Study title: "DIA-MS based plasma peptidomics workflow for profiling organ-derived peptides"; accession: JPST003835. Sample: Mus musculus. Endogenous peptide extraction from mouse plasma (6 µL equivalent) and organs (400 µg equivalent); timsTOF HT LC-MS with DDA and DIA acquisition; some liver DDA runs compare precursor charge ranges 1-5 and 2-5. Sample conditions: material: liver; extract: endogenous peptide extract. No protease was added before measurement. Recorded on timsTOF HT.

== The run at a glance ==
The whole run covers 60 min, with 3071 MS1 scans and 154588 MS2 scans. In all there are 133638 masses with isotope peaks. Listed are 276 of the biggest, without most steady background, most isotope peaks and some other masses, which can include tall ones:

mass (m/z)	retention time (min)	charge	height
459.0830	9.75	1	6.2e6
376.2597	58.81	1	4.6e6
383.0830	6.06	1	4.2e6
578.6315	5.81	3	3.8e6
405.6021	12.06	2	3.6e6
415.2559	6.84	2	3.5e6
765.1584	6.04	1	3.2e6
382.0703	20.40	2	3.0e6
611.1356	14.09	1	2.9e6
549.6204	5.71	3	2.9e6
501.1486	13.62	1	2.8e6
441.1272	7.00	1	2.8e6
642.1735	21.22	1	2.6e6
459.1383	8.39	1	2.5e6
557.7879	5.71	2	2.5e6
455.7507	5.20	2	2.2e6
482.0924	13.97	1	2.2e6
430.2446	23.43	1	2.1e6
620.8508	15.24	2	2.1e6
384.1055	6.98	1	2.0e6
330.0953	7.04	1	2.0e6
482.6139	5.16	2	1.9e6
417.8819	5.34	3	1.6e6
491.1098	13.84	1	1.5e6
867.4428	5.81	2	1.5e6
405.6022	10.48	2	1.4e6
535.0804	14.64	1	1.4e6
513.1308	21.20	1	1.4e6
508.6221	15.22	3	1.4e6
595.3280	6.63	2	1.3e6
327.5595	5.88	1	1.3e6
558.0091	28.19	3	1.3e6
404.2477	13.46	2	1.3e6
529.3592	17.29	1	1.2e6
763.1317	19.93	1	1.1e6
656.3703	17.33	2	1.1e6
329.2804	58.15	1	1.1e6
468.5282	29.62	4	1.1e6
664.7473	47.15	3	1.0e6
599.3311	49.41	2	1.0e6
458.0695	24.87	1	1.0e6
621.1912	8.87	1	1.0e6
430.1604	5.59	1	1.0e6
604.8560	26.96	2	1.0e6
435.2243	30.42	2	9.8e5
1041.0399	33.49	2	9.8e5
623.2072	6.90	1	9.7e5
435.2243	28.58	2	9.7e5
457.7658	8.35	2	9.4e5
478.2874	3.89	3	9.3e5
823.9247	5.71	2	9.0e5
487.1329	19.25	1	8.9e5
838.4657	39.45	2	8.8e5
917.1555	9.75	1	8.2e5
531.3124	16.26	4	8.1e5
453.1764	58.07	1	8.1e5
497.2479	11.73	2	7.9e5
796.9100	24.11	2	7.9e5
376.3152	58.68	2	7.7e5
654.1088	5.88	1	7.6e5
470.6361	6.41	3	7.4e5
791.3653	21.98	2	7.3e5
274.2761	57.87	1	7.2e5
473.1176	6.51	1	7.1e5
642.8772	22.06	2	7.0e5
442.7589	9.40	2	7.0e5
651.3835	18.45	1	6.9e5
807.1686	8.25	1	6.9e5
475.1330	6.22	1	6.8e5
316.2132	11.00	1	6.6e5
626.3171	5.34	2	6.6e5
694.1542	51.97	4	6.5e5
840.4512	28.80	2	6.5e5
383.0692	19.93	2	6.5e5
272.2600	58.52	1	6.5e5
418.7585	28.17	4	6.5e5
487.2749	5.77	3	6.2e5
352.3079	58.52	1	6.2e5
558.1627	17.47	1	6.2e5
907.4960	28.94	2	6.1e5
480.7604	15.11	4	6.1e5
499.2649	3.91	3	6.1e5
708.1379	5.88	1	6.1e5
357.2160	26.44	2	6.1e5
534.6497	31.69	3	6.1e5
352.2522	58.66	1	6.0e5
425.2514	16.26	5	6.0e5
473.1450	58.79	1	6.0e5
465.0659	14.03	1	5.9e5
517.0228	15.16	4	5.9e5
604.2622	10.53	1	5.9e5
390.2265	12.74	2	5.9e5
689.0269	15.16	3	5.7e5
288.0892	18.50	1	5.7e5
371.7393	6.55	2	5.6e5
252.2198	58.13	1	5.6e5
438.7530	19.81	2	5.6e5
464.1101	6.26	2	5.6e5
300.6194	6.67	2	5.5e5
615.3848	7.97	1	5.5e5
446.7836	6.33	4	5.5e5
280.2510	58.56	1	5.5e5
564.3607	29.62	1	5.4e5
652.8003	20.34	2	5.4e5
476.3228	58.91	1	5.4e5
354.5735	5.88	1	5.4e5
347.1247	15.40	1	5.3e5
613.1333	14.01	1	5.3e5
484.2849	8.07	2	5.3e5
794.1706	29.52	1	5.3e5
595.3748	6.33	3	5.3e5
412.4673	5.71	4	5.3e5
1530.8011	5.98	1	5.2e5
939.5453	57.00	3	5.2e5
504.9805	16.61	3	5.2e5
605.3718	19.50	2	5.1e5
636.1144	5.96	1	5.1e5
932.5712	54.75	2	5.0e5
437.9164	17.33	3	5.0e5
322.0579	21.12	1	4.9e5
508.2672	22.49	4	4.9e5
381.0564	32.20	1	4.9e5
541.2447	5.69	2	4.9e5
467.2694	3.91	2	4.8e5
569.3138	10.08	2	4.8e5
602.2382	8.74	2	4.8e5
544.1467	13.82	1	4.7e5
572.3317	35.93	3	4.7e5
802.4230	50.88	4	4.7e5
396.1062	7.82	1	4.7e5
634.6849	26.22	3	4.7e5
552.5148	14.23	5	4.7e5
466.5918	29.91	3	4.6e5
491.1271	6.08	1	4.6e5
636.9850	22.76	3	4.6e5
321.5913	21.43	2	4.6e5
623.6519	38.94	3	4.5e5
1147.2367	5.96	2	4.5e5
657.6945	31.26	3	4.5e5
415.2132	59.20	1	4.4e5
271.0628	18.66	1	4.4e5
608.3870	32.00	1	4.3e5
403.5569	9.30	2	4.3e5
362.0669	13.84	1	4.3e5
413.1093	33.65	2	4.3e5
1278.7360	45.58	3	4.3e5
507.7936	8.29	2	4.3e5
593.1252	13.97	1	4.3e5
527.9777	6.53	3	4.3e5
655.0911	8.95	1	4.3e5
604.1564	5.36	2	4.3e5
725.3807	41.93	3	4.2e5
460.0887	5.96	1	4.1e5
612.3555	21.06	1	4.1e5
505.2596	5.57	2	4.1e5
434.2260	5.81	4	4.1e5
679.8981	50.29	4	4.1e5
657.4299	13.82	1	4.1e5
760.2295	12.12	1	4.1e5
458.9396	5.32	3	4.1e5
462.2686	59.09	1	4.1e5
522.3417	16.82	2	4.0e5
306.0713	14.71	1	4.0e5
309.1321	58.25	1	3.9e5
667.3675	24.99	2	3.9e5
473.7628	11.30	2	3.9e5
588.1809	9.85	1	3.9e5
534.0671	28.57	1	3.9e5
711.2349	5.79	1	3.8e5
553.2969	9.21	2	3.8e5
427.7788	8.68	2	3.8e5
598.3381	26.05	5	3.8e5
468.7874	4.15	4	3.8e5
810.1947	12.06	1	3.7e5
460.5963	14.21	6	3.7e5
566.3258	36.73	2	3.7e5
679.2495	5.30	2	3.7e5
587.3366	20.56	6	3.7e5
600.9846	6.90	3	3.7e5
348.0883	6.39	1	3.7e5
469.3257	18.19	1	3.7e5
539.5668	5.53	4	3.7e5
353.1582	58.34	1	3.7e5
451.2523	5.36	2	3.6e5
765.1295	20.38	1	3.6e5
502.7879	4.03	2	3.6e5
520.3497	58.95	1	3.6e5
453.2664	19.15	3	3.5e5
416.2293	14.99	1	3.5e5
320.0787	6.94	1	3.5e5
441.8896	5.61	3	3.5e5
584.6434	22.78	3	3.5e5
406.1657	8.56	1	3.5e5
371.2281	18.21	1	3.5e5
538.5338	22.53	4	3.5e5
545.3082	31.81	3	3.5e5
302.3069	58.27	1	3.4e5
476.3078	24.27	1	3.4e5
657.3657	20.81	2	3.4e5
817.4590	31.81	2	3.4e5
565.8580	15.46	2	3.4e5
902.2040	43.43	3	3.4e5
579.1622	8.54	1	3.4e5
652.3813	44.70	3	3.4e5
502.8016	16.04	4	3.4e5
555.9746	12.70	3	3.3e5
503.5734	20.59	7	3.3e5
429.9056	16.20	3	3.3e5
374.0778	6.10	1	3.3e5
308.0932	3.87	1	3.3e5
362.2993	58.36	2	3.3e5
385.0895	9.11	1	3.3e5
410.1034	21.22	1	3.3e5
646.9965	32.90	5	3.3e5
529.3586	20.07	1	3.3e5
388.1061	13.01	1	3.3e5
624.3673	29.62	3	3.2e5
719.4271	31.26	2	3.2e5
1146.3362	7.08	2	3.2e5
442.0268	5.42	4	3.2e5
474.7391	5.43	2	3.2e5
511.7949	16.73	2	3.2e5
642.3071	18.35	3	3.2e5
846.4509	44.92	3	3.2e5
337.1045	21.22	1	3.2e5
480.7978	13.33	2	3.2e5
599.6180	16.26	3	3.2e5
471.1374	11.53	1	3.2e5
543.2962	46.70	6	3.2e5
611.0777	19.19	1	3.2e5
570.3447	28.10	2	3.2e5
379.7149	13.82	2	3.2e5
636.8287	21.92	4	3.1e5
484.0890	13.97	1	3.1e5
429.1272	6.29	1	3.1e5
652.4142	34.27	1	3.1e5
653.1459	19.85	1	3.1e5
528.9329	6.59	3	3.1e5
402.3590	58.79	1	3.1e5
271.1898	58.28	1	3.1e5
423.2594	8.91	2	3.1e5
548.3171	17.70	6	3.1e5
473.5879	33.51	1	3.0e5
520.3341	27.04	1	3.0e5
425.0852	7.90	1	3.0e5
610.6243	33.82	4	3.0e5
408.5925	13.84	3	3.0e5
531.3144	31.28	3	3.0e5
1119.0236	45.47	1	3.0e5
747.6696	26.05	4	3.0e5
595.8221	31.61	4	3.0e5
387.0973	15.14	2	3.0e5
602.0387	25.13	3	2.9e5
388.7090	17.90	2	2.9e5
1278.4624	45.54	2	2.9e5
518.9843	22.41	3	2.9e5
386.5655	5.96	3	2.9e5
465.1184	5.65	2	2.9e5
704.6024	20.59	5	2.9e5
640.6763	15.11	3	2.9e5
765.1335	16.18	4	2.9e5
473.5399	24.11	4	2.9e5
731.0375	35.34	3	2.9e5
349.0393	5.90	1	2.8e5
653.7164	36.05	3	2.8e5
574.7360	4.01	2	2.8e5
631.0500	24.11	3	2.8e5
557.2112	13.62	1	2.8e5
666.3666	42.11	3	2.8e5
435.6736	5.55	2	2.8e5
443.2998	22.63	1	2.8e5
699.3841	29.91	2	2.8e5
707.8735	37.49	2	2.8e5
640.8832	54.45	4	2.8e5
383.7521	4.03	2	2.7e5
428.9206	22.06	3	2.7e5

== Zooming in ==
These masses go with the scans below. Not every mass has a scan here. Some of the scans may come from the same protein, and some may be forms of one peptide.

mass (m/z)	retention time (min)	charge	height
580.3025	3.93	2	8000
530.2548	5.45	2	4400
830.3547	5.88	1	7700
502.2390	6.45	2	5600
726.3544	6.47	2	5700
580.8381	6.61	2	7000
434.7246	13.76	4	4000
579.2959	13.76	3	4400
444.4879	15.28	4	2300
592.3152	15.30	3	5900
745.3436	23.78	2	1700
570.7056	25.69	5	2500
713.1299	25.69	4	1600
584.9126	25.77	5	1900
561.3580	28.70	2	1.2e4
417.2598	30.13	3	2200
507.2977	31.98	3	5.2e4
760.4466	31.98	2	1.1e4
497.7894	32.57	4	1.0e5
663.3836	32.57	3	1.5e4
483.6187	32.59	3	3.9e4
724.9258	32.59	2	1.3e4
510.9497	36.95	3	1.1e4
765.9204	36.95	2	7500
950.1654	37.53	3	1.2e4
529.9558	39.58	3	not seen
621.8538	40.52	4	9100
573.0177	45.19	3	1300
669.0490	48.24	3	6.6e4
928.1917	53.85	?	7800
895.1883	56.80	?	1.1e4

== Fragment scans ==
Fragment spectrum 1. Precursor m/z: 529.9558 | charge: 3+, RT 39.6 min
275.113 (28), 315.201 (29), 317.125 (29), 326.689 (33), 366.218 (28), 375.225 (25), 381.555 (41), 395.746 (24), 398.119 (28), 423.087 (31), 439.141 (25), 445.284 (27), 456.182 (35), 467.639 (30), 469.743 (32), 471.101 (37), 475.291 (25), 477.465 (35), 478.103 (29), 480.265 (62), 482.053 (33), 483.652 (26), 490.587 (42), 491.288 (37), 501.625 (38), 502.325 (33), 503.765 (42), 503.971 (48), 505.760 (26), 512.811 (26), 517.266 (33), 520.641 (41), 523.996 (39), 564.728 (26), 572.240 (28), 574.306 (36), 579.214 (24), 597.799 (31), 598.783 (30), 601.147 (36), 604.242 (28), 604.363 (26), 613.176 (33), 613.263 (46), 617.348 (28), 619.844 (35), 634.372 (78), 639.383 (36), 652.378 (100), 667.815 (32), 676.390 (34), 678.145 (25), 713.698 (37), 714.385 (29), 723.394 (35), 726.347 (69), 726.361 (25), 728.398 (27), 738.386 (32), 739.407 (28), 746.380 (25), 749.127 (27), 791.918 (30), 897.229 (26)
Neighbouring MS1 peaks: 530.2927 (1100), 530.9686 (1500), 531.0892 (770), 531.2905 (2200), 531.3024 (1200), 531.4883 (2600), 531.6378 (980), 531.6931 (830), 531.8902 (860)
Fragment assignments:
y5+	613.26
y6+	726.35
b6+	652.38
b6++	326.69
b7++	375.23
b6-H2O+	634.37
b7-H2O++	366.22
Best candidate: LGRLPDPLLKDM[Oxidation]FG
Certainty: high, 90%
Competing matches: n/a
From: Lysosomal acid lipase/cholesteryl ester hydrolase (Lipa, Q9Z0M5)

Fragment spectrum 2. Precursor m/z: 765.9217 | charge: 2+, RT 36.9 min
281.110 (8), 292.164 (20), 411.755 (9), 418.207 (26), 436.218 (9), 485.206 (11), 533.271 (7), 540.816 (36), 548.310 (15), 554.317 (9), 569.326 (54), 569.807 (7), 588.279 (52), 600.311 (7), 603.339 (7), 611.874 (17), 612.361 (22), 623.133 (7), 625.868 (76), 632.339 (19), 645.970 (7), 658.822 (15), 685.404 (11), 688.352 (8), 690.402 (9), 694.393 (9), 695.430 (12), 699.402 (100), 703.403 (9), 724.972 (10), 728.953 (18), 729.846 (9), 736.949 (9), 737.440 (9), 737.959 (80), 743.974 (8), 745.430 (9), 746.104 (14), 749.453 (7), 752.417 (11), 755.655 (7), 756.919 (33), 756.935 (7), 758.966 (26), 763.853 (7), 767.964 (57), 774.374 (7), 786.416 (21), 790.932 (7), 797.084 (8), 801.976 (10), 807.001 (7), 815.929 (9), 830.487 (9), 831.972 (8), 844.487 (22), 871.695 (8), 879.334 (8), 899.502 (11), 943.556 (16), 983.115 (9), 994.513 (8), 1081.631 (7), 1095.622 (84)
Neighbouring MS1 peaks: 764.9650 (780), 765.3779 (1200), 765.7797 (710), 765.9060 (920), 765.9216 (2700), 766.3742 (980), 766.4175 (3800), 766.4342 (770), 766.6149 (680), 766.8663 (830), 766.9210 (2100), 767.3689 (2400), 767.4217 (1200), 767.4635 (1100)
Fragment assignments:
y2+	281.11
y5+	588.28
y7+	786.42
y8+	899.50
y10+	1095.62
y10++	548.31
y11++	612.36
b4+	436.22
b5+	533.27
b6+	632.34
b7+	745.43
b8+	844.49
b9+	943.56
b10++	540.82
b11++	569.33
b12++	625.87
b13++	699.40
b4-H2O+	418.21
b13-H2O++	690.40
parent-H2O++	756.92
int YK	292.16
Best candidate: GSYKPVIVVHGLFD
Certainty: very high, 99%
Competing matches: n/a
From: Lysosomal thioesterase PPT2 (Ppt2, O35448)

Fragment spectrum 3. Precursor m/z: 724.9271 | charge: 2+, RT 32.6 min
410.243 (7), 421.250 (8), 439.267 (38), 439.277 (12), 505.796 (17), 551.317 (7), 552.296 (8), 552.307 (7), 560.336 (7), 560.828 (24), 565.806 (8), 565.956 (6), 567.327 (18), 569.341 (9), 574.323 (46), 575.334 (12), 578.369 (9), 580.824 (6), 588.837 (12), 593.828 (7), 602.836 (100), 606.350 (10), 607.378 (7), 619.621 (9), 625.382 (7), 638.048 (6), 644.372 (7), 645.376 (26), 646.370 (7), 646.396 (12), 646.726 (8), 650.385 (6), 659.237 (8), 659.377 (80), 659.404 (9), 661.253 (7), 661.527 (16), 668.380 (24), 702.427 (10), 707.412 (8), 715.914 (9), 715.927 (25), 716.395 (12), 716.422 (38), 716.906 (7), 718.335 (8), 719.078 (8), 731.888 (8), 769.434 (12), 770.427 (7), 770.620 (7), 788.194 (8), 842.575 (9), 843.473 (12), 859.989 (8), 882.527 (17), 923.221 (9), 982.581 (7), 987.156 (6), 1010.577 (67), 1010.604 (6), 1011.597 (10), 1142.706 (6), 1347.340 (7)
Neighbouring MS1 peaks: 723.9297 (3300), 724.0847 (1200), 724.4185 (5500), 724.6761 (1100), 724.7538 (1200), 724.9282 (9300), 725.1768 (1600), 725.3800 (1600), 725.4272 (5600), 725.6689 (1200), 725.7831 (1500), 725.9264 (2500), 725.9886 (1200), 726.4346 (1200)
Fragment assignments:
y4+	439.27
y5+	567.33
y7+	843.47
b7+	769.43
b8+	882.53
b9+	1010.58
b9++	505.80
b10++	574.32
b11++	602.84
b12++	659.38
b10-NH3++	565.81
b11-H2O++	593.83
a9+	982.58
parent-H2O++	715.91
parent-NH3++	716.42
Best candidate: GPRPVVYLQHGLL
Certainty: very high, 99%
Competing matches: n/a
From: Lysosomal acid lipase/cholesteryl ester hydrolase (Lipa, Q9Z0M5)

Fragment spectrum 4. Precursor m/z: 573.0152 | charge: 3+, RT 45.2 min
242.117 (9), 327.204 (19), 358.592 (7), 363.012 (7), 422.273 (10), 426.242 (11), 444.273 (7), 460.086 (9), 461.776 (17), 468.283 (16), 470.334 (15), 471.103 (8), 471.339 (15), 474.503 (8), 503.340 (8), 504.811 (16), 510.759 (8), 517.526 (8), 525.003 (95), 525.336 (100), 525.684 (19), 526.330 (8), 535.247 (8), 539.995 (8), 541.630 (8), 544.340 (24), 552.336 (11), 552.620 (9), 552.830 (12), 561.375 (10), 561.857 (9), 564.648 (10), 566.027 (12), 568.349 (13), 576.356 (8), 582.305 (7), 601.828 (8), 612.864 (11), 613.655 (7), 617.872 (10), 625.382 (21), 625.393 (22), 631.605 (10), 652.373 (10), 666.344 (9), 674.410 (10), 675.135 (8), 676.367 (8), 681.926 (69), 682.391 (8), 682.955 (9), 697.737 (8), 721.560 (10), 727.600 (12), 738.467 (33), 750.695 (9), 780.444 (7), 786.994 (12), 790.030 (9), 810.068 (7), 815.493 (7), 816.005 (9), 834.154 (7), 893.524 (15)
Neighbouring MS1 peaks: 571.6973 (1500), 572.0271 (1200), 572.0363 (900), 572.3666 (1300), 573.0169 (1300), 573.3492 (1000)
Fragment assignments:
y4+	470.33
y9++	504.81
y11++	625.38
y12++	681.93
y13++	738.47
y14++	786.99
y15++	815.49
b3+	242.12
b5+	468.28
b9++	461.78
Best candidate: SGPLLQLGRLPDPLLK
Certainty: very high, 99%
Competing matches: n/a
From: Lysosomal acid lipase/cholesteryl ester hydrolase (Lipa, Q9Z0M5)

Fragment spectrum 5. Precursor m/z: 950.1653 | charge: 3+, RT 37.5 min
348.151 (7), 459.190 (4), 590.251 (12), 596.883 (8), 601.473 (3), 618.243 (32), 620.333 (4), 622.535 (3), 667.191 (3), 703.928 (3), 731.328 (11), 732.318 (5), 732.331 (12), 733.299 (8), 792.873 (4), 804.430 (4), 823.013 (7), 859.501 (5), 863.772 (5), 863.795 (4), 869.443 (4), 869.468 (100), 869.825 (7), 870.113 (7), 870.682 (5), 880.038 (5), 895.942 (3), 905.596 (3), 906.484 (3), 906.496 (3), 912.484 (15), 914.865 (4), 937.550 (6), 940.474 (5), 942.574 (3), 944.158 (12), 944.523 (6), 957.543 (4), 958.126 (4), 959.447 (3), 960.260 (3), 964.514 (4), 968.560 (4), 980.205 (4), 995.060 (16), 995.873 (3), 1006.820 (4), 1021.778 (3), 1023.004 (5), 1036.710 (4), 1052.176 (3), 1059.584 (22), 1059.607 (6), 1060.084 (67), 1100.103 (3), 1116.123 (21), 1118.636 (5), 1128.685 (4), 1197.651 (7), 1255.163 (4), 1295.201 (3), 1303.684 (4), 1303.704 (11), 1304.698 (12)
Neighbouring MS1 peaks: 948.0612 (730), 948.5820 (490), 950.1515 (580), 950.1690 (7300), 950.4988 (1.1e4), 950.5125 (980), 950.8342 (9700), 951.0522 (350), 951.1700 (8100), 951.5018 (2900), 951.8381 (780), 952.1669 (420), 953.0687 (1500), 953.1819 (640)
Fragment assignments:
y10++	596.88
y14++	823.01
y15++	880.04
y16++	937.55
y17++	995.06
y18++	1059.58
y19++	1116.12
y20++	1197.65
y21++	1255.16
y22++	1303.70
y22+++	869.47
y23+++	912.48
b5+	618.24
b6+	731.33
y22-NH3++	1295.20
a5+	590.25
parent-H2O+++	944.16
Best candidate: [Acetyl]-AEPDYIEDDNPELIRPQKLINPVK
Certainty: high, 90%
Competing matches: n/a
From: Protein FAM107B (Fam107b, Q3TGF2)

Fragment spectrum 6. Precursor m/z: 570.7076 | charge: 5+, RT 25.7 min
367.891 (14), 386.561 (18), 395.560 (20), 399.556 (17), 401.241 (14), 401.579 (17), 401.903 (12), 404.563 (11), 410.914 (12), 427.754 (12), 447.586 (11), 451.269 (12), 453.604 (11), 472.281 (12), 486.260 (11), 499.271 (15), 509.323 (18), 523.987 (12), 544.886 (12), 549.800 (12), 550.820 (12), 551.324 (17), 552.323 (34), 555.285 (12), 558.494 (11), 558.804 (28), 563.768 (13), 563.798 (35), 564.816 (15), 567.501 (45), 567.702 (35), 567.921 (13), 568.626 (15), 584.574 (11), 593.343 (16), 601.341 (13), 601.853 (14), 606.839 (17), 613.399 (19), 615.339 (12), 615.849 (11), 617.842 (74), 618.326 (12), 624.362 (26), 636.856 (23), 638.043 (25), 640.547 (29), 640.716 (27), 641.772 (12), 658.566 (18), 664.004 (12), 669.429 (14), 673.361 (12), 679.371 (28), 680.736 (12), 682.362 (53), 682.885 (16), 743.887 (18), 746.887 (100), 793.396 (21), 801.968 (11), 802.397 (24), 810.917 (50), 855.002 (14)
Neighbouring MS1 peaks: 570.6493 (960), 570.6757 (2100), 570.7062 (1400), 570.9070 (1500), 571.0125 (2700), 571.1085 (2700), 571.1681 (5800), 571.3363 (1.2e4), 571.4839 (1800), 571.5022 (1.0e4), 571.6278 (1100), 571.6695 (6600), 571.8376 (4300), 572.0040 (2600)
Fragment assignments:
y9++	552.32
y10++	617.84
y11++	682.36
y12++	746.89
y13++	810.92
b4+	486.26
b9++	564.82
b10++	615.34
b11++	679.37
b12++	743.89
y7-H2O++	401.24
y11-H2O++	673.36
y13-NH3++	802.40
b8-H2O++	499.27
b10-NH3++	606.84
Best candidate: LSREMRKNLTQEEMQRMSTRVLL
Certainty: high, 90%
Competing matches: n/a
From: Eukaryotic translation initiation factor 3 subunit A (Eif3a, P23116)

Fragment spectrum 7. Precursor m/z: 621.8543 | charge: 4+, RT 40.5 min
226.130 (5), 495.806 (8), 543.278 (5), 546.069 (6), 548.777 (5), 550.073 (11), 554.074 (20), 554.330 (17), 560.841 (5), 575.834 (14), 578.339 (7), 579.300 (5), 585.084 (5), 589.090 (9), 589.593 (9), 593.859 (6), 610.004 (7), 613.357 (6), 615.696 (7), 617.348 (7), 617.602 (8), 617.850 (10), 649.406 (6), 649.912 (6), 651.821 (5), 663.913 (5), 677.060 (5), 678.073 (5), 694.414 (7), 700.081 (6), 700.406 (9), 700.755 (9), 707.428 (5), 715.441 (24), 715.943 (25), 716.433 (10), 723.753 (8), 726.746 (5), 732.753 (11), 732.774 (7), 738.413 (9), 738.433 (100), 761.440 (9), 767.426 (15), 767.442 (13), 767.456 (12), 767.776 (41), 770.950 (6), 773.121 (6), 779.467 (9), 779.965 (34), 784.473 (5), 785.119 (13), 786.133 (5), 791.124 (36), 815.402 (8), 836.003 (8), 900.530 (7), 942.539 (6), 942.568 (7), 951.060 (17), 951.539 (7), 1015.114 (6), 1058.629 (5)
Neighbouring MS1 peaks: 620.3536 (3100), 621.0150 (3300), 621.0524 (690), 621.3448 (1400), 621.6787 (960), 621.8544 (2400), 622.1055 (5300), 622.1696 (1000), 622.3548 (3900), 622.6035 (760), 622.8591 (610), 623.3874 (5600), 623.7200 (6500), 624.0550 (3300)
Fragment assignments:
y7+	784.47
y12++	715.44
y13++	779.47
y14++	836.00
y15++	900.53
y16++	951.06
y17++	1015.11
y17+++	677.06
y18++	1058.63
y19+++	738.43
y19++++	554.07
y20+++	767.44
y20++++	575.83
y21+++	791.12
y13-NH3++	770.95
y16-NH3++	942.54
parent-H2O++++	617.35
parent-NH3++++	617.60
int PSKTE	543.28
y19++++ iso1	554.33
parent-NH3++++ iso1	617.85
y12++ iso1	715.94
Best candidate: [Acetyl]-AASPSKTEIQTIFKRLRAIPTN
Certainty: very high, 99%
Competing matches: n/a
From: ADP-ribosylation factor GTPase-activating protein 2 (Arfgap2, Q99K28)

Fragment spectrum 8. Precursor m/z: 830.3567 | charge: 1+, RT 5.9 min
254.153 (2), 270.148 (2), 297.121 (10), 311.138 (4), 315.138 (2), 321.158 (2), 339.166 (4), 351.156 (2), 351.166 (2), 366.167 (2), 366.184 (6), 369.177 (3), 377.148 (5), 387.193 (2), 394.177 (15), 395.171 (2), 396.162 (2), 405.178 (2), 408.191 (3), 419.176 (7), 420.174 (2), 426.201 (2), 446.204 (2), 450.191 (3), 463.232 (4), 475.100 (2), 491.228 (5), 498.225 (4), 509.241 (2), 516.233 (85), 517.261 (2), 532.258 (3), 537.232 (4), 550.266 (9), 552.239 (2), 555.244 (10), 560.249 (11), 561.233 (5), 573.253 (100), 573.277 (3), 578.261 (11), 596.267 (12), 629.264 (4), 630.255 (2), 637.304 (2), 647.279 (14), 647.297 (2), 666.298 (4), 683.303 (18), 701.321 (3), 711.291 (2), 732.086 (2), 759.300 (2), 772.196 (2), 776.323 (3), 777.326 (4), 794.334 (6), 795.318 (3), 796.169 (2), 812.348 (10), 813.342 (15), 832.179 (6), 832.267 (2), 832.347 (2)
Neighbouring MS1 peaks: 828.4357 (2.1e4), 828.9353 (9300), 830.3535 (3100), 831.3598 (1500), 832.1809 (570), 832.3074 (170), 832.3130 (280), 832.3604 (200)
Fragment assignments:
y4+	419.18
y5+	516.23
y6+	573.25
y7+	701.32
b5+	509.24
b6+	596.27
b7+	683.30
y5-H2O+	498.23
y6-H2O+	555.24
b4-H2O+	394.18
b5-H2O+	491.23
b6-H2O+	578.26
parent-H2O+	812.35
parent-NH3+	813.34
int GPPS	339.17
int PPSS	369.18
Best candidate: EQGPPSSE
Certainty: very high, 99%
Competing matches: n/a
From: Ornithine aminotransferase, mitochondrial (Oat, P29758)

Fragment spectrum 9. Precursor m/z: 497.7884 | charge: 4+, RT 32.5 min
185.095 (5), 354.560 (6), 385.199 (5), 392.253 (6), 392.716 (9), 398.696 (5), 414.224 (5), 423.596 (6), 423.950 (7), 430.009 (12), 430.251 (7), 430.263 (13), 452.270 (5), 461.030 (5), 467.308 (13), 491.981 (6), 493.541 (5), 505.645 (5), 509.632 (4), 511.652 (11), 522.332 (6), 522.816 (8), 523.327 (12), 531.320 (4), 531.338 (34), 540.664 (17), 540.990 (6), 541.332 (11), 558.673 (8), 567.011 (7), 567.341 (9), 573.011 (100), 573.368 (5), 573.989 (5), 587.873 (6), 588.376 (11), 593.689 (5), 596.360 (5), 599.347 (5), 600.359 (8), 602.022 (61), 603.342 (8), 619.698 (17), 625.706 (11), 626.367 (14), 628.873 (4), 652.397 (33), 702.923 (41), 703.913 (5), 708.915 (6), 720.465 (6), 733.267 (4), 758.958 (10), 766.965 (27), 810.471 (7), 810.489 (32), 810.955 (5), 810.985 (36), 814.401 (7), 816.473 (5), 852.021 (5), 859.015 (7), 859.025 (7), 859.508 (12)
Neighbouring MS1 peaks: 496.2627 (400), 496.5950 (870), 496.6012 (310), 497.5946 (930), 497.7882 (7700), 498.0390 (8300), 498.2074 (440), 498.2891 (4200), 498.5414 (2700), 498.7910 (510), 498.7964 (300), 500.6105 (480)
Compared with scan 7, this peptide measures about 496.26 Da lighter. Shifted by that mass, divided by the ion's charge: scan 7's y12++ to 467.31 (y7++ here), y13++ to 531.34 (y8++ here), y14++ to 587.87 (y9++ here), y15++ to 652.40 (y10++ here), y16++ to 702.92 (y11++ here).
Fragment assignments:
y7++	467.31
y8++	531.34
y8+++	354.56
y9++	587.87
y9+++	392.25
y10++	652.40
y11++	702.92
y12++	766.97
y12+++	511.65
y13++	810.49
y13+++	540.66
y14++	859.02
y14+++	573.01
y14++++	430.01
y15+++	602.02
y16+++	625.71
b2+	185.10
b8+	814.40
y8-H2O++	522.33
y8-NH3++	522.82
b8-H2O++	398.70
parent-NH3++++	493.54
y14++++ iso1	430.26
y13++ iso1	810.99
Best candidate: [Acetyl]-AASPSKTEIQTIFKRLR
Certainty: very high, 99%
Competing matches: n/a
From: ADP-ribosylation factor GTPase-activating protein 2 (Arfgap2, Q99K28)

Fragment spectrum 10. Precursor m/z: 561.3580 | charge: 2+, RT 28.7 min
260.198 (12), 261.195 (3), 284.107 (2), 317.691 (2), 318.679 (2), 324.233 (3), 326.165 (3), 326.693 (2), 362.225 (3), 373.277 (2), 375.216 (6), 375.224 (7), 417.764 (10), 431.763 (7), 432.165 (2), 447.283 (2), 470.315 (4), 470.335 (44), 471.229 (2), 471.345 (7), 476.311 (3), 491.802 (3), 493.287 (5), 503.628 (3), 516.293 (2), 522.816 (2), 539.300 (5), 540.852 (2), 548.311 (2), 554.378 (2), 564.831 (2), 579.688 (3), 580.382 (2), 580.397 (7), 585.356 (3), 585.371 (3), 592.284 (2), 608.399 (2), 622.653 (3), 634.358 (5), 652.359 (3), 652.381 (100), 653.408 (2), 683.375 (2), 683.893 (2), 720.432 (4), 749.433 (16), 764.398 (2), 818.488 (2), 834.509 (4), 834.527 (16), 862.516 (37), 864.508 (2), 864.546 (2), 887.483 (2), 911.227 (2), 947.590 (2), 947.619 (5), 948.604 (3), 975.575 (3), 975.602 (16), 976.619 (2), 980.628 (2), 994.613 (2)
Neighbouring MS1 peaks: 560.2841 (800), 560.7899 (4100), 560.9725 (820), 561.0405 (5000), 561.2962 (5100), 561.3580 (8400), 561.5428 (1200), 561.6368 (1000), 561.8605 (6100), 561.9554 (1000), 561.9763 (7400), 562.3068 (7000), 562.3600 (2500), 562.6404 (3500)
Relative to scan 1, this peptide measures about 466.14 Da lighter. The peaks in common include that scan's b6+, b6++ and b7++. Moved by the same mass: that scan's y6+ to 260.20 (y2+ here).
Fragment assignments:
y2+	260.20
y3+	373.28
y4+	470.34
y5+	585.36
y8++	476.31
b6+	652.38
b6++	326.69
b7+	749.43
b7++	375.22
b8+	862.52
b8++	431.76
b9+	975.60
b6-H2O++	317.69
a8+	834.53
Best candidate: LGRLPDPLLK
Certainty: very high, 99%
Competing matches: n/a
From: Lysosomal acid lipase/cholesteryl ester hydrolase (Lipa, Q9Z0M5)

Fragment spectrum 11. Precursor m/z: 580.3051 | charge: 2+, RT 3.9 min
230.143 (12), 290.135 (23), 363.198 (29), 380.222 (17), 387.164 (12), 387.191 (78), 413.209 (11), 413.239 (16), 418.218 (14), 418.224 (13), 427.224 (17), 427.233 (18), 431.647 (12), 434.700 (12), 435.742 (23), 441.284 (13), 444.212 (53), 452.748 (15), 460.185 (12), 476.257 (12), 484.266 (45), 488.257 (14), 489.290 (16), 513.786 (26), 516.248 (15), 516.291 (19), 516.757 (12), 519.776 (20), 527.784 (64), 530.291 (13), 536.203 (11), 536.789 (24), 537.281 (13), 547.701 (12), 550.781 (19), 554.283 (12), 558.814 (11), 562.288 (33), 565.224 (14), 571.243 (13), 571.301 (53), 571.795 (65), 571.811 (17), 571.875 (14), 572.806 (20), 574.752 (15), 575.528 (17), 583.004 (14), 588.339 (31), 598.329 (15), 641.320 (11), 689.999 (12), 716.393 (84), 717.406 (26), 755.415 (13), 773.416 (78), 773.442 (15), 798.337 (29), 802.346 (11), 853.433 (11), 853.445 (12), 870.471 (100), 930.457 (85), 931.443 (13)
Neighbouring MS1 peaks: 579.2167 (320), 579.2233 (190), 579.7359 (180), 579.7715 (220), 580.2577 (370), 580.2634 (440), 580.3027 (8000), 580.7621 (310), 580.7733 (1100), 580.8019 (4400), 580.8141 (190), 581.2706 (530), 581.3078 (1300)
Fragment assignments:
y3+	290.14
y4+	387.19
y5+	444.21
y8+	802.35
y9+	930.46
b5+	588.34
b6+	716.39
b7+	773.42
b8+	870.47
b8++	435.74
b9++	484.27
b10++	527.78
b4-H2O+	441.28
b7-H2O+	755.42
b8-NH3+	853.45
b8-NH3++	427.22
parent-H2O++	571.30
parent-NH3++	571.80
Best candidate: TKKTEQGPPSS
Certainty: very high, 99%
Competing matches: n/a
From: Ornithine aminotransferase, mitochondrial (Oat, P29758)

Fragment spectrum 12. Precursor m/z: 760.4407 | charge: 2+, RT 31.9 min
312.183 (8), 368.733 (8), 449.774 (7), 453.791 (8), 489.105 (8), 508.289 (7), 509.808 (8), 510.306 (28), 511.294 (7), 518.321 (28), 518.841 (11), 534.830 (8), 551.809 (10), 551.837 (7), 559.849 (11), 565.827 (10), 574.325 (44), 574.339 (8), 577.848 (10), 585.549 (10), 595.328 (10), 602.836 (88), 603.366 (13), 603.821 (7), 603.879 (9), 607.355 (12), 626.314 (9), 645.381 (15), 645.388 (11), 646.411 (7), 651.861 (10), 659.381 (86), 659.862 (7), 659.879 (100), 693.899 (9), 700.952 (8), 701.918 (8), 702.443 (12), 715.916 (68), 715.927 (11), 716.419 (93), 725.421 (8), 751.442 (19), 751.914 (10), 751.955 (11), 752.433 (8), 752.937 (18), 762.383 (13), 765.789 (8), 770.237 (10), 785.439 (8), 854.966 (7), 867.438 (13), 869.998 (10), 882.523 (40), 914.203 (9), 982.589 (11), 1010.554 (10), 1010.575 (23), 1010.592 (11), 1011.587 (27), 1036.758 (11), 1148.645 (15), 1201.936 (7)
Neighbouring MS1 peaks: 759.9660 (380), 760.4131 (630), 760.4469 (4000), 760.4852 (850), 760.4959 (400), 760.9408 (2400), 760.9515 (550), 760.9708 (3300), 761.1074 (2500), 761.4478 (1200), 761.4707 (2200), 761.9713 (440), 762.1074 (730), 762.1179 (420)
Against scan 3, this peptide measures about 71.03 Da heavier. The peaks in common include scan 3's b8+, b9+, b10++, b11++ and b12++. Shifted by that mass: scan 3's y4+ to 510.31 (y5+ here).
Fragment assignments:
y5+	510.31
y7+	751.44
b8+	882.52
b9+	1010.58
b10++	574.33
b11++	602.84
b12++	659.38
b13++	715.92
a9+	982.59
b12++ iso1	659.88
b13++ iso1	716.42
b9+ iso1	1011.59
Best candidate: GPRPVVYLQHGLLA
Certainty: very high, 98%
Competing matches: n/a
From: Lysosomal acid lipase/cholesteryl ester hydrolase (Lipa, Q9Z0M5)

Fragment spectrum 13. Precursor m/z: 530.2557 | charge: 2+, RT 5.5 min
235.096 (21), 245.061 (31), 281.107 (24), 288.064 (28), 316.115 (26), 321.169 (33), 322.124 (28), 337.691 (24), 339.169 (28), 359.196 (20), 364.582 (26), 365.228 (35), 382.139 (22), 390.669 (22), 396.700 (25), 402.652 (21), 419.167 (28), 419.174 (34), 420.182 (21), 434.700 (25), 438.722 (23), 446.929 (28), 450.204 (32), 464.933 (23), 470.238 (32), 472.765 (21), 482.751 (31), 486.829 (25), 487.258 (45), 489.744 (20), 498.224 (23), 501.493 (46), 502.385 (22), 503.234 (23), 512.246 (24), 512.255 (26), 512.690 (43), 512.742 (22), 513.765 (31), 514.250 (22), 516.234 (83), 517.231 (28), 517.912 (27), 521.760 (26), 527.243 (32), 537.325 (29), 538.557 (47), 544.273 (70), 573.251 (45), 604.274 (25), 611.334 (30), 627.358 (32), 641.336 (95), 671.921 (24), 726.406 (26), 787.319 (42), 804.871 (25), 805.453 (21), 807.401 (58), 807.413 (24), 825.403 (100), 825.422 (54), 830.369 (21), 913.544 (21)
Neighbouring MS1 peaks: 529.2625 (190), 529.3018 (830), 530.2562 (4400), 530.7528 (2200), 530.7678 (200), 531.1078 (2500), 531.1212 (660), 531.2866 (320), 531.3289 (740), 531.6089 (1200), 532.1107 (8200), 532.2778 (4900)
Relative to scan 8, this peptide measures about 229.15 Da heavier. The peaks in common include scan 8's y4+, y5+ and y6+. Shifted by that mass: that scan's b6+ to 825.40 (b8+ here).
Fragment assignments:
y2+	235.10
y3+	322.12
y4+	419.17
y5+	516.23
y6+	573.25
y8+	830.37
b3+	359.20
b4+	487.26
b5+	544.27
b6+	641.34
b6++	321.17
b8+	825.40
y5-H2O+	498.22
b4-NH3+	470.24
b5-NH3+	527.24
b8-H2O+	807.40
int GPPS	339.17
Best candidate: KTEQGPPSSE
Certainty: very high, 99%
Competing matches: n/a
From: Ornithine aminotransferase, mitochondrial (Oat, P29758)

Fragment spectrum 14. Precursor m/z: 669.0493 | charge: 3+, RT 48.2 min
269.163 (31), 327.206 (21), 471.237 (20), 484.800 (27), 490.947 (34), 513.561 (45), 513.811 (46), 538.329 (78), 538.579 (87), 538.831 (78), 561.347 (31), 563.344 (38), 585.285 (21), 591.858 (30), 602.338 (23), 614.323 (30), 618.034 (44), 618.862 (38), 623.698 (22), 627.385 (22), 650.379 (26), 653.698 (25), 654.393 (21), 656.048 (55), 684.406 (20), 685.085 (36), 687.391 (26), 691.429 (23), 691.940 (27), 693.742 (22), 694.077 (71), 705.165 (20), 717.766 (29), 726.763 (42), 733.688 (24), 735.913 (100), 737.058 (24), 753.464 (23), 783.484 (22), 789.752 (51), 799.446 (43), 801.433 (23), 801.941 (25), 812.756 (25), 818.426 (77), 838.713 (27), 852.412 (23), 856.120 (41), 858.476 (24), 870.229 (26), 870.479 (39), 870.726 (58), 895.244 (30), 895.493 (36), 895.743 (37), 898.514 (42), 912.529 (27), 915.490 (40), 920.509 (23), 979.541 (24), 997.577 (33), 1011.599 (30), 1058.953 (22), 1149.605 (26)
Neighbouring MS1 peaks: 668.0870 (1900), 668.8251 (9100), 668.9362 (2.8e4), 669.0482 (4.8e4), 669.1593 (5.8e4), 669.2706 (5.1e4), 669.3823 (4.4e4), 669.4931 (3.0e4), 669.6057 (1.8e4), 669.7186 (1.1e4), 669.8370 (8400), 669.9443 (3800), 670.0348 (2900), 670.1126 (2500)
Fragment assignments: nothing assigned
Best candidate: none found

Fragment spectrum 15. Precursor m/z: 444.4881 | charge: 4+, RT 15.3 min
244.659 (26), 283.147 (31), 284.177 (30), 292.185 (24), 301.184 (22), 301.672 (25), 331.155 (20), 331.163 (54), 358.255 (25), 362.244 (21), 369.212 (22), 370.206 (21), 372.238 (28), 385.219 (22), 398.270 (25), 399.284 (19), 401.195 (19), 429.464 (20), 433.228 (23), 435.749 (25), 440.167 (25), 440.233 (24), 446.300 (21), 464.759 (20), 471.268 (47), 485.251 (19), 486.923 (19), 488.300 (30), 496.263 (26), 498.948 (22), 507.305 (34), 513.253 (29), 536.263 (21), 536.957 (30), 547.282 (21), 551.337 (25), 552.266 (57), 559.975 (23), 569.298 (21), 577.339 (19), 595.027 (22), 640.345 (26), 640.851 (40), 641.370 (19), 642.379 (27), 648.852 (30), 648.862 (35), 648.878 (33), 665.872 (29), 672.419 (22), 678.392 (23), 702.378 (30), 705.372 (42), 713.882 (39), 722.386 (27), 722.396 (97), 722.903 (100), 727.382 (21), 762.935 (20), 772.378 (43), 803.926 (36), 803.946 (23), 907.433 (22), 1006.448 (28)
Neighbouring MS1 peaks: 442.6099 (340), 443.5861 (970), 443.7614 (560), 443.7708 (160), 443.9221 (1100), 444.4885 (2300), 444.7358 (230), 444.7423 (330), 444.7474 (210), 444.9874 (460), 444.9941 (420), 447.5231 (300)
Fragment assignments:
y4+	488.30
y6+	672.42
y11++	648.86
y12++	722.40
y13++	803.93
y14+++	559.98
b9++	552.27
y4-NH3+	471.27
y7-NH3++	385.22
y11-NH3++	640.35
y12-NH3++	713.88
parent-NH3++++	440.23
y11-NH3++ iso1	640.85
y12++ iso1	722.90
Best candidate: PAYFQRPENALKRAN
Certainty: high, 90%
Competing matches: n/a
From: Eukaryotic translation initiation factor 3 subunit A (Eif3a, P23116)

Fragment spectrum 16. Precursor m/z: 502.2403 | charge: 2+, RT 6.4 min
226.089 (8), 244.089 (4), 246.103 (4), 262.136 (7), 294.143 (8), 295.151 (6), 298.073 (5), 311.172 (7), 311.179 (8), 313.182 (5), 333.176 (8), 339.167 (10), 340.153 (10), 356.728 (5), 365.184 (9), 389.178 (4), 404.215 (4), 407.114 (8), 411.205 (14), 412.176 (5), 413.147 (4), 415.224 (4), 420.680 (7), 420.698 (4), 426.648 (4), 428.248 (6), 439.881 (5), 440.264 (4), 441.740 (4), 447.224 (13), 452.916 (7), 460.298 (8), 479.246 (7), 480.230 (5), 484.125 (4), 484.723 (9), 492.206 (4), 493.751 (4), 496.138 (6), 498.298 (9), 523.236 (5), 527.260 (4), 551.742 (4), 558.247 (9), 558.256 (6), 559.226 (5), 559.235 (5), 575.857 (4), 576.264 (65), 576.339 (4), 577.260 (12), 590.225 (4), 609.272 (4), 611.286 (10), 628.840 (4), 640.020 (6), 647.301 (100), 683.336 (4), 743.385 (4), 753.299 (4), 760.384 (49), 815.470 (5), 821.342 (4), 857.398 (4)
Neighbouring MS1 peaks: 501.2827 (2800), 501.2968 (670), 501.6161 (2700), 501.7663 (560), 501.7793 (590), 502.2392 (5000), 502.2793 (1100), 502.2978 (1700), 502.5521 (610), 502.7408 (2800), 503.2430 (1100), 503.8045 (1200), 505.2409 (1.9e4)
Fragment assignments:
y2+	262.14
y3+	333.18
y4+	447.22
y5+	576.26
y6+	647.30
y7+	760.38
b2+	244.09
y5-H2O+	558.26
y5-NH3+	559.24
y8-NH3+	857.40
b3-H2O+	339.17
b3-NH3+	340.15
Best candidate: ENLAENADK
Certainty: very high, 99%
Competing matches: n/a
From: Ornithine aminotransferase, mitochondrial (Oat, P29758)

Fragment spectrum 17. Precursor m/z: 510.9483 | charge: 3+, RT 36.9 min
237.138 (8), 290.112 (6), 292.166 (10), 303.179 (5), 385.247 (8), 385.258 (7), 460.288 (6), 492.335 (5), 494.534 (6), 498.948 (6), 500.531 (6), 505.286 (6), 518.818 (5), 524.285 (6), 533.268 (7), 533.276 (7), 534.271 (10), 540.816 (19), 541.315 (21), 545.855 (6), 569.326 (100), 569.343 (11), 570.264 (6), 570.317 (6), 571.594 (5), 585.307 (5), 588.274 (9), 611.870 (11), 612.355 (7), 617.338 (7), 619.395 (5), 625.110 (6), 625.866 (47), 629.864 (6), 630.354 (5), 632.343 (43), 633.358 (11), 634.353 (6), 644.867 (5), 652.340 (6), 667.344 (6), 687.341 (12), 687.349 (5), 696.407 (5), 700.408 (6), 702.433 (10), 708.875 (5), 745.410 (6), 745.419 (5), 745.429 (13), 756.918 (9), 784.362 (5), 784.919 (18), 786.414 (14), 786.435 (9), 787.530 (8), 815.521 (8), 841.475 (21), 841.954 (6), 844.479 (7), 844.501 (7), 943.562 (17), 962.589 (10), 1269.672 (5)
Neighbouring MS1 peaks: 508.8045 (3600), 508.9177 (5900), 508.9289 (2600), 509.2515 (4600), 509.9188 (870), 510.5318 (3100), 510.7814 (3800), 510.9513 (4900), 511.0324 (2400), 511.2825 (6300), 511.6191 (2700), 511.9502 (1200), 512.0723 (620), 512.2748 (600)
The same neutral mass as scan 2, at another charge and at about the same time. Shared peaks include scan 2's b8+, b9+, b10++, b11++, b12++, y5+, y7+ and y11++.
Fragment assignments:
y5+	588.27
y6+	687.35
y7+	786.41
y11++	612.36
b5+	533.27
b6+	632.34
b7+	745.43
b8+	844.50
b9+	943.56
b10++	540.82
b11++	569.33
b12++	625.87
y5-H2O+	570.26
b3-H2O+	290.11
int YK	292.17
b10++ iso1	541.32
Best candidate: GSYKPVIVVHGLFD
Certainty: very high, 99%
Competing matches: n/a
From: Lysosomal thioesterase PPT2 (Ppt2, O35448)

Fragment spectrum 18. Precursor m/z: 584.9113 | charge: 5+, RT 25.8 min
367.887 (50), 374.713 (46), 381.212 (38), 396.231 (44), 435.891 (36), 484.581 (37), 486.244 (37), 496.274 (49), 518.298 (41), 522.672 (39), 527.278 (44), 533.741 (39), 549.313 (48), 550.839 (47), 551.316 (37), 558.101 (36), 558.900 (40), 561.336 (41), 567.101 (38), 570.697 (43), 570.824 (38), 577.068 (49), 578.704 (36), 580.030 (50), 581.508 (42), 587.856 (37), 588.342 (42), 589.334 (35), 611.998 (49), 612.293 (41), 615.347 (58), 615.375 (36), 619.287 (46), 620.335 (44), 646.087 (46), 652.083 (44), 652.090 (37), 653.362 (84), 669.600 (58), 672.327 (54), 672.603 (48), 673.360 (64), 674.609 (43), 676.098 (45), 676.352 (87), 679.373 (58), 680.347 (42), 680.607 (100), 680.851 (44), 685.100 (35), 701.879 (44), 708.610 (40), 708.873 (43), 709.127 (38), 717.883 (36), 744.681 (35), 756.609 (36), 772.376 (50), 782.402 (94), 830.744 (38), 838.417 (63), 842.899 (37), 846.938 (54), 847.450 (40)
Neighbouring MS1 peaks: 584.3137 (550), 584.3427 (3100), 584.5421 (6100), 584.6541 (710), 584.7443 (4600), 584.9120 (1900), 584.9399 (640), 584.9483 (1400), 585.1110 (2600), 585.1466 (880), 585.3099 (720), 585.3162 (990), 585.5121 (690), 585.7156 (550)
Against scan 6, the neutral mass is about 71.02 Da heavier. Shared peaks include that scan's b10++ and b11++. Shifted by that mass, divided by the ion's charge: that scan's y10++ to 653.36 (y11++ here), y11++ to 717.88 (y12++ here), y12++ to 782.40 (y13++ here).
Fragment assignments:
y11++	653.36
y12++	717.88
y13++	782.40
b10++	615.35
b11++	679.37
b12+++	496.27
y12-H2O++	708.87
parent-NH3^5	581.51
Best candidate: LSREMRKNLTQEEMQRMSTRVLLA
Certainty: low, 60%
Competing matches: n/a
From: Eukaryotic translation initiation factor 3 subunit A (Eif3a, P23116), if the peptide is right

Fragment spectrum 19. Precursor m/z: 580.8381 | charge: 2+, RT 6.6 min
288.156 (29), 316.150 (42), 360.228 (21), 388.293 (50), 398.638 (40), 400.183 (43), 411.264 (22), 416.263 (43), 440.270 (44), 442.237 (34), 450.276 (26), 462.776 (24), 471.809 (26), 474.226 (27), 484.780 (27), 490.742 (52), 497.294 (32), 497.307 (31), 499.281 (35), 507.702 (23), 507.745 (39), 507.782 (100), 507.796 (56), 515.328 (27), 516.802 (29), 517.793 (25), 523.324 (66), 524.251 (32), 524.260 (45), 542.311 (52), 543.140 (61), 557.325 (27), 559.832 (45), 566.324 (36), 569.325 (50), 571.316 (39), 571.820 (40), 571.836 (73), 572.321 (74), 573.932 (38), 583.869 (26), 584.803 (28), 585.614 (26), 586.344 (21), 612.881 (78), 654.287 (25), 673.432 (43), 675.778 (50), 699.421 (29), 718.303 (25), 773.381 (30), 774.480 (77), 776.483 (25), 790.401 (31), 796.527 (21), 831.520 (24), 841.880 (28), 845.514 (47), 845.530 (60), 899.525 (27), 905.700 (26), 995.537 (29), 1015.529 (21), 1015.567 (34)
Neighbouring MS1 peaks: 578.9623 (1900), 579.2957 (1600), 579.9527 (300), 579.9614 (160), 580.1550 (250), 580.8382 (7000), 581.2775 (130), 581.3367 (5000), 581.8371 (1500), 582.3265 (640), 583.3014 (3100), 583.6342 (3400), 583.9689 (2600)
Fragment assignments:
y3+	388.29
y5+	673.43
y6+	774.48
y7+	845.51
y9++	523.32
b3+	316.15
b7+	773.38
b9++	507.78
b8-H2O++	442.24
a3+	288.16
parent-H2O++	571.84
parent-NH3++	572.32
Best candidate: DSLATERKIK
Certainty: very high, 99%
Competing matches: n/a
From: Signal peptidase complex subunit 2 (Spcs2, Q9CYN2)

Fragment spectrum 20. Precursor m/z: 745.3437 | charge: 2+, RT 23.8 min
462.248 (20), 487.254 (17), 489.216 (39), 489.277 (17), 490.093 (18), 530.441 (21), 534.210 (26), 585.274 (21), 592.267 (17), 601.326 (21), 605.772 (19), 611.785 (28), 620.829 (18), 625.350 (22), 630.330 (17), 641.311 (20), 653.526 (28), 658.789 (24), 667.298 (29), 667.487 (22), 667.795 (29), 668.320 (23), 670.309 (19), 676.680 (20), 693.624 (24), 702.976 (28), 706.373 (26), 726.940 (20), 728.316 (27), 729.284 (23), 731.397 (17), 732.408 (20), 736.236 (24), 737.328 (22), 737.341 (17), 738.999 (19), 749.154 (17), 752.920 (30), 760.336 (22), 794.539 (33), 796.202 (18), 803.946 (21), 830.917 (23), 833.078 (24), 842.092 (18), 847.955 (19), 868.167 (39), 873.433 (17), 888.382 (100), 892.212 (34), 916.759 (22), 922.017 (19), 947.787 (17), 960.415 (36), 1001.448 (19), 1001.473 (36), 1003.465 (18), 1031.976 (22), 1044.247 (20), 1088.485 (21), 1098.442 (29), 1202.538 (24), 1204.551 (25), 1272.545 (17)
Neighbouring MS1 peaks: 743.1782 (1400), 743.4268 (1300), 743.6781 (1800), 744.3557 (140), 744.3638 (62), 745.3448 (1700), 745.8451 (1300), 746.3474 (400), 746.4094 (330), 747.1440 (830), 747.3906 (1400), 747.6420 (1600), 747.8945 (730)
Fragment assignments:
y6+	760.34
y7+	888.38
y9+	1088.49
y10+	1202.54
y11++	667.30
b5+	489.22
b9+	1001.47
y11-NH3++	658.79
b6-NH3+	585.27
b11-NH3+	1204.55
y11++ iso1	667.80
Best candidate: GVMNSLQDRYGSY
Certainty: very high, 99%
Competing matches: n/a
From: ADP-ribosylation factor GTPase-activating protein 2 (Arfgap2, Q99K28)

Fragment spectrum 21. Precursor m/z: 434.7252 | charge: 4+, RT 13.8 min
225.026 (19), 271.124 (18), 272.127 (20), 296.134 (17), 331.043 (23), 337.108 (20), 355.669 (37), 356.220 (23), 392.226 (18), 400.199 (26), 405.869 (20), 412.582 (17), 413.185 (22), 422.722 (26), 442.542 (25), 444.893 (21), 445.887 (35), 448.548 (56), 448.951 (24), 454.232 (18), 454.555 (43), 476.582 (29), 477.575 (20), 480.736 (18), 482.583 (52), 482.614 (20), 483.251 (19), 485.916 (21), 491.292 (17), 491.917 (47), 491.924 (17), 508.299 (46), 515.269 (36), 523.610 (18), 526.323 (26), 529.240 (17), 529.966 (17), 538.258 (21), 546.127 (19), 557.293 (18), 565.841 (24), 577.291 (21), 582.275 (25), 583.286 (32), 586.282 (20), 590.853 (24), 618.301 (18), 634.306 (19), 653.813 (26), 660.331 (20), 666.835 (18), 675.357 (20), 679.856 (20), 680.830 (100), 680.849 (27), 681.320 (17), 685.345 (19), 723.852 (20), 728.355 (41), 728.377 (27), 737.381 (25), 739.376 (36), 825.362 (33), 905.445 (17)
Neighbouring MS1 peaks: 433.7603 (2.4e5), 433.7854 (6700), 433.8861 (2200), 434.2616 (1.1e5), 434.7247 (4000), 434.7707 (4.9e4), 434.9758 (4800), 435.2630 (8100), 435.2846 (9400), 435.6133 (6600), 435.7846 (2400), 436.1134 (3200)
Fragment assignments:
b5+	582.28
b6++	355.67
b7+	825.36
b7++	413.19
b9++	538.26
b11++	680.83
b12+++	491.92
int ELL	356.22
Best candidate: SSRNHQDLHRELLM
Certainty: high, 90%
Competing matches: n/a
From: Protein FAM107B (Fam107b, Q3TGF2)

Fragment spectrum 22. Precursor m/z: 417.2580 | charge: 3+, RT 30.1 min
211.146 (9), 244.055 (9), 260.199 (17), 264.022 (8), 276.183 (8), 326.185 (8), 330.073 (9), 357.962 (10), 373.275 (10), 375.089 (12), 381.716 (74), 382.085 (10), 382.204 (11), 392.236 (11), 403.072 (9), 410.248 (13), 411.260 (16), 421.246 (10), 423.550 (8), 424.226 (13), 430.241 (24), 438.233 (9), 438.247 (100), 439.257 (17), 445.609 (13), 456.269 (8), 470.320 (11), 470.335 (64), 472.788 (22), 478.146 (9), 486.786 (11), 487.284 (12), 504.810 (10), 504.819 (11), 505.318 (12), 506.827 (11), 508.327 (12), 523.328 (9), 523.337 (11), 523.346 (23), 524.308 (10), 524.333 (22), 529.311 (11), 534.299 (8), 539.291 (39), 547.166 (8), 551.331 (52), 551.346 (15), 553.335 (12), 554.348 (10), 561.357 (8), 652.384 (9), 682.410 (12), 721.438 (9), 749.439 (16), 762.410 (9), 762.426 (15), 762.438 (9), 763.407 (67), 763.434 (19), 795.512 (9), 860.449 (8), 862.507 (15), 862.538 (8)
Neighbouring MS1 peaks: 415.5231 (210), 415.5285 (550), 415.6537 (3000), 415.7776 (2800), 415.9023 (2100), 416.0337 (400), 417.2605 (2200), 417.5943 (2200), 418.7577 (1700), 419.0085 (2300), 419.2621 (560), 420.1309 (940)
Compared with scan 10, the neutral mass is about 128.05 Da heavier. The peaks in common include scan 10's y2+, y3+ and y4+.
Fragment assignments:
y2+	260.20
y3+	373.28
y4+	470.34
y6+	682.41
y7+	795.51
y9++	504.81
y10++	561.36
b8++	439.26
b4-NH3+	438.25
b5-NH3+	551.33
b7-H2O+	762.43
b7-NH3+	763.41
b7-H2O++	381.72
b7-NH3++	382.20
b8-NH3+	860.45
b8-H2O++	430.24
b9-H2O++	486.79
b9-NH3++	487.28
parent-H2O+++	411.26
int LP	211.15
Best candidate: QLGRLPDPLLK
Certainty: very high, 99%
Competing matches: n/a
From: Lysosomal acid lipase/cholesteryl ester hydrolase (Lipa, Q9Z0M5)

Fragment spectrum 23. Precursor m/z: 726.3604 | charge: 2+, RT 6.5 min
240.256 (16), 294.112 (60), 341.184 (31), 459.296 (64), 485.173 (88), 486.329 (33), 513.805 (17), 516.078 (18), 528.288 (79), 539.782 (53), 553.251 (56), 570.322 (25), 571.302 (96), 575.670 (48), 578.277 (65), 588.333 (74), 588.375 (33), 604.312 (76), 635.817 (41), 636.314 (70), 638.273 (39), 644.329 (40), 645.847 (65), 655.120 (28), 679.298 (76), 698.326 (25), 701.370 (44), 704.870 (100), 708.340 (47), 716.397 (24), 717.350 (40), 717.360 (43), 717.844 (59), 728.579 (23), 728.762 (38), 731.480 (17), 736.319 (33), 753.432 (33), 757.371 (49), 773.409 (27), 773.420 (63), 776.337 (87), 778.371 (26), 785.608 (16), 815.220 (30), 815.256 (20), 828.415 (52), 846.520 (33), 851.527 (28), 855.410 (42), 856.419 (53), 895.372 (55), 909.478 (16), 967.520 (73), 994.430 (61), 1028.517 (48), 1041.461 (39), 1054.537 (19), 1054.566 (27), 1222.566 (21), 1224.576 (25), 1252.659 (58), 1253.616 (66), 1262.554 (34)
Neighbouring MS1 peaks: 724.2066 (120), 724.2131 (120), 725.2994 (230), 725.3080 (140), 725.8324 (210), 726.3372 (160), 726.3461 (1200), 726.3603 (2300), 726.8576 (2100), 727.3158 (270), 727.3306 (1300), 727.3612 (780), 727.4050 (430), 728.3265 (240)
Against scan 11, this peptide measures about 292.11 Da heavier. Recurring here: scan 11's b5+, b6+ and b7+. Shifted by that mass: that scan's y4+ to 679.30 (y6+ here), y5+ to 736.32 (y7+ here), y9+ to 1222.57 (y11+ here).
Fragment assignments:
y6+	679.30
y7+	736.32
y11+	1222.57
b4+	459.30
b5+	588.33
b6+	716.40
b7+	773.42
b9+	967.52
b10+	1054.57
b11++	571.30
b12++	635.82
b5-H2O+	570.32
b12-NH3+	1253.62
parent-H2O++	717.35
parent-NH3++	717.84
Best candidate: TKKTEQGPPSSEY
Certainty: very high, 99%
Competing matches: n/a
From: Ornithine aminotransferase, mitochondrial (Oat, P29758)

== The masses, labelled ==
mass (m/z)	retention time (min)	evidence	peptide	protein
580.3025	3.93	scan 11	TKKTEQGPPSS	Oat
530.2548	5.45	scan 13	KTEQGPPSSE	Oat
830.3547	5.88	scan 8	EQGPPSSE	Oat
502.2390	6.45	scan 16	ENLAENADK	Oat
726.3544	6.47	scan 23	TKKTEQGPPSSEY	Oat
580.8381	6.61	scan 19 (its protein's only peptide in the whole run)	DSLATERKIK	Spcs2 (rests on one peptide)
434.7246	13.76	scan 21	SSRNHQDLHRELLM	Fam107b
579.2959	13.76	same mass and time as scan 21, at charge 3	SSRNHQDLHRELLM	Fam107b
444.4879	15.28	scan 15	PAYFQRPENALKRAN	Eif3a
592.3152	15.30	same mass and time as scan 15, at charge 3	PAYFQRPENALKRAN	Eif3a
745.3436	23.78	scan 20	GVMNSLQDRYGSY	Arfgap2
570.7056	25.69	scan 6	LSREMRKNLTQEEMQRMSTRVLL	Eif3a
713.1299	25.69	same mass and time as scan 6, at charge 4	LSREMRKNLTQEEMQRMSTRVLL	Eif3a
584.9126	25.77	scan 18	LSREMRKNLTQEEMQRMSTRVLLA (uncertain)	Eif3a, if the peptide is right
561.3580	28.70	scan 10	LGRLPDPLLK	Lipa
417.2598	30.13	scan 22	QLGRLPDPLLK	Lipa
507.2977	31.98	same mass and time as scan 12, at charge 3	GPRPVVYLQHGLLA	Lipa
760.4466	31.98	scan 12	GPRPVVYLQHGLLA	Lipa
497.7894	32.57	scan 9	[Acetyl]-AASPSKTEIQTIFKRLR	Arfgap2
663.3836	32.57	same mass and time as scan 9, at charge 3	[Acetyl]-AASPSKTEIQTIFKRLR	Arfgap2
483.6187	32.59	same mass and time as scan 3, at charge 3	GPRPVVYLQHGLL	Lipa
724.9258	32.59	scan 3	GPRPVVYLQHGLL	Lipa
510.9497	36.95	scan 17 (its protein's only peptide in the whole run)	GSYKPVIVVHGLFD	Ppt2 (rests on one peptide)
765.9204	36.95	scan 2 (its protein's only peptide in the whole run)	GSYKPVIVVHGLFD	Ppt2 (rests on one peptide)
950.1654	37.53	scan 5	[Acetyl]-AEPDYIEDDNPELIRPQKLINPVK	Fam107b
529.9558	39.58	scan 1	LGRLPDPLLKDM[Oxidation]FG	Lipa
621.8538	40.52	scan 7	[Acetyl]-AASPSKTEIQTIFKRLRAIPTN	Arfgap2
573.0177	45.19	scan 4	SGPLLQLGRLPDPLLK	Lipa
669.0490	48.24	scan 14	unlabelled	-
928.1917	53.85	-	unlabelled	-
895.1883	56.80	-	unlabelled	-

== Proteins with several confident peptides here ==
- Scans 1, 3, 4, 10, 12 and 22: 6 peptides of Lysosomal acid lipase/cholesteryl ester hydrolase (Lipa, Q9Z0M5). These scans cover residues 75-88 and 208-227 of its 397 residues.
- Scans 5 and 21: 2 peptides of Protein FAM107B (Fam107b, Q3TGF2). These scans cover residues 2-39 of its 131 residues.
- Scans 6 and 15: 2 peptides of Eukaryotic translation initiation factor 3 subunit A (Eif3a, P23116). These scans cover residues 2-16 and 302-324 of its 1344 residues. Scan 18 may belong here too.
- Scans 7, 9 and 20: 3 peptides of ADP-ribosylation factor GTPase-activating protein 2 (Arfgap2, Q99K28). These scans cover residues 2-23 and 508-520 of its 520 residues.
- Scans 8, 11, 13, 16 and 23: 5 peptides of Ornithine aminotransferase, mitochondrial (Oat, P29758). These scans cover residues 30-42 and 343-351 of its 439 residues.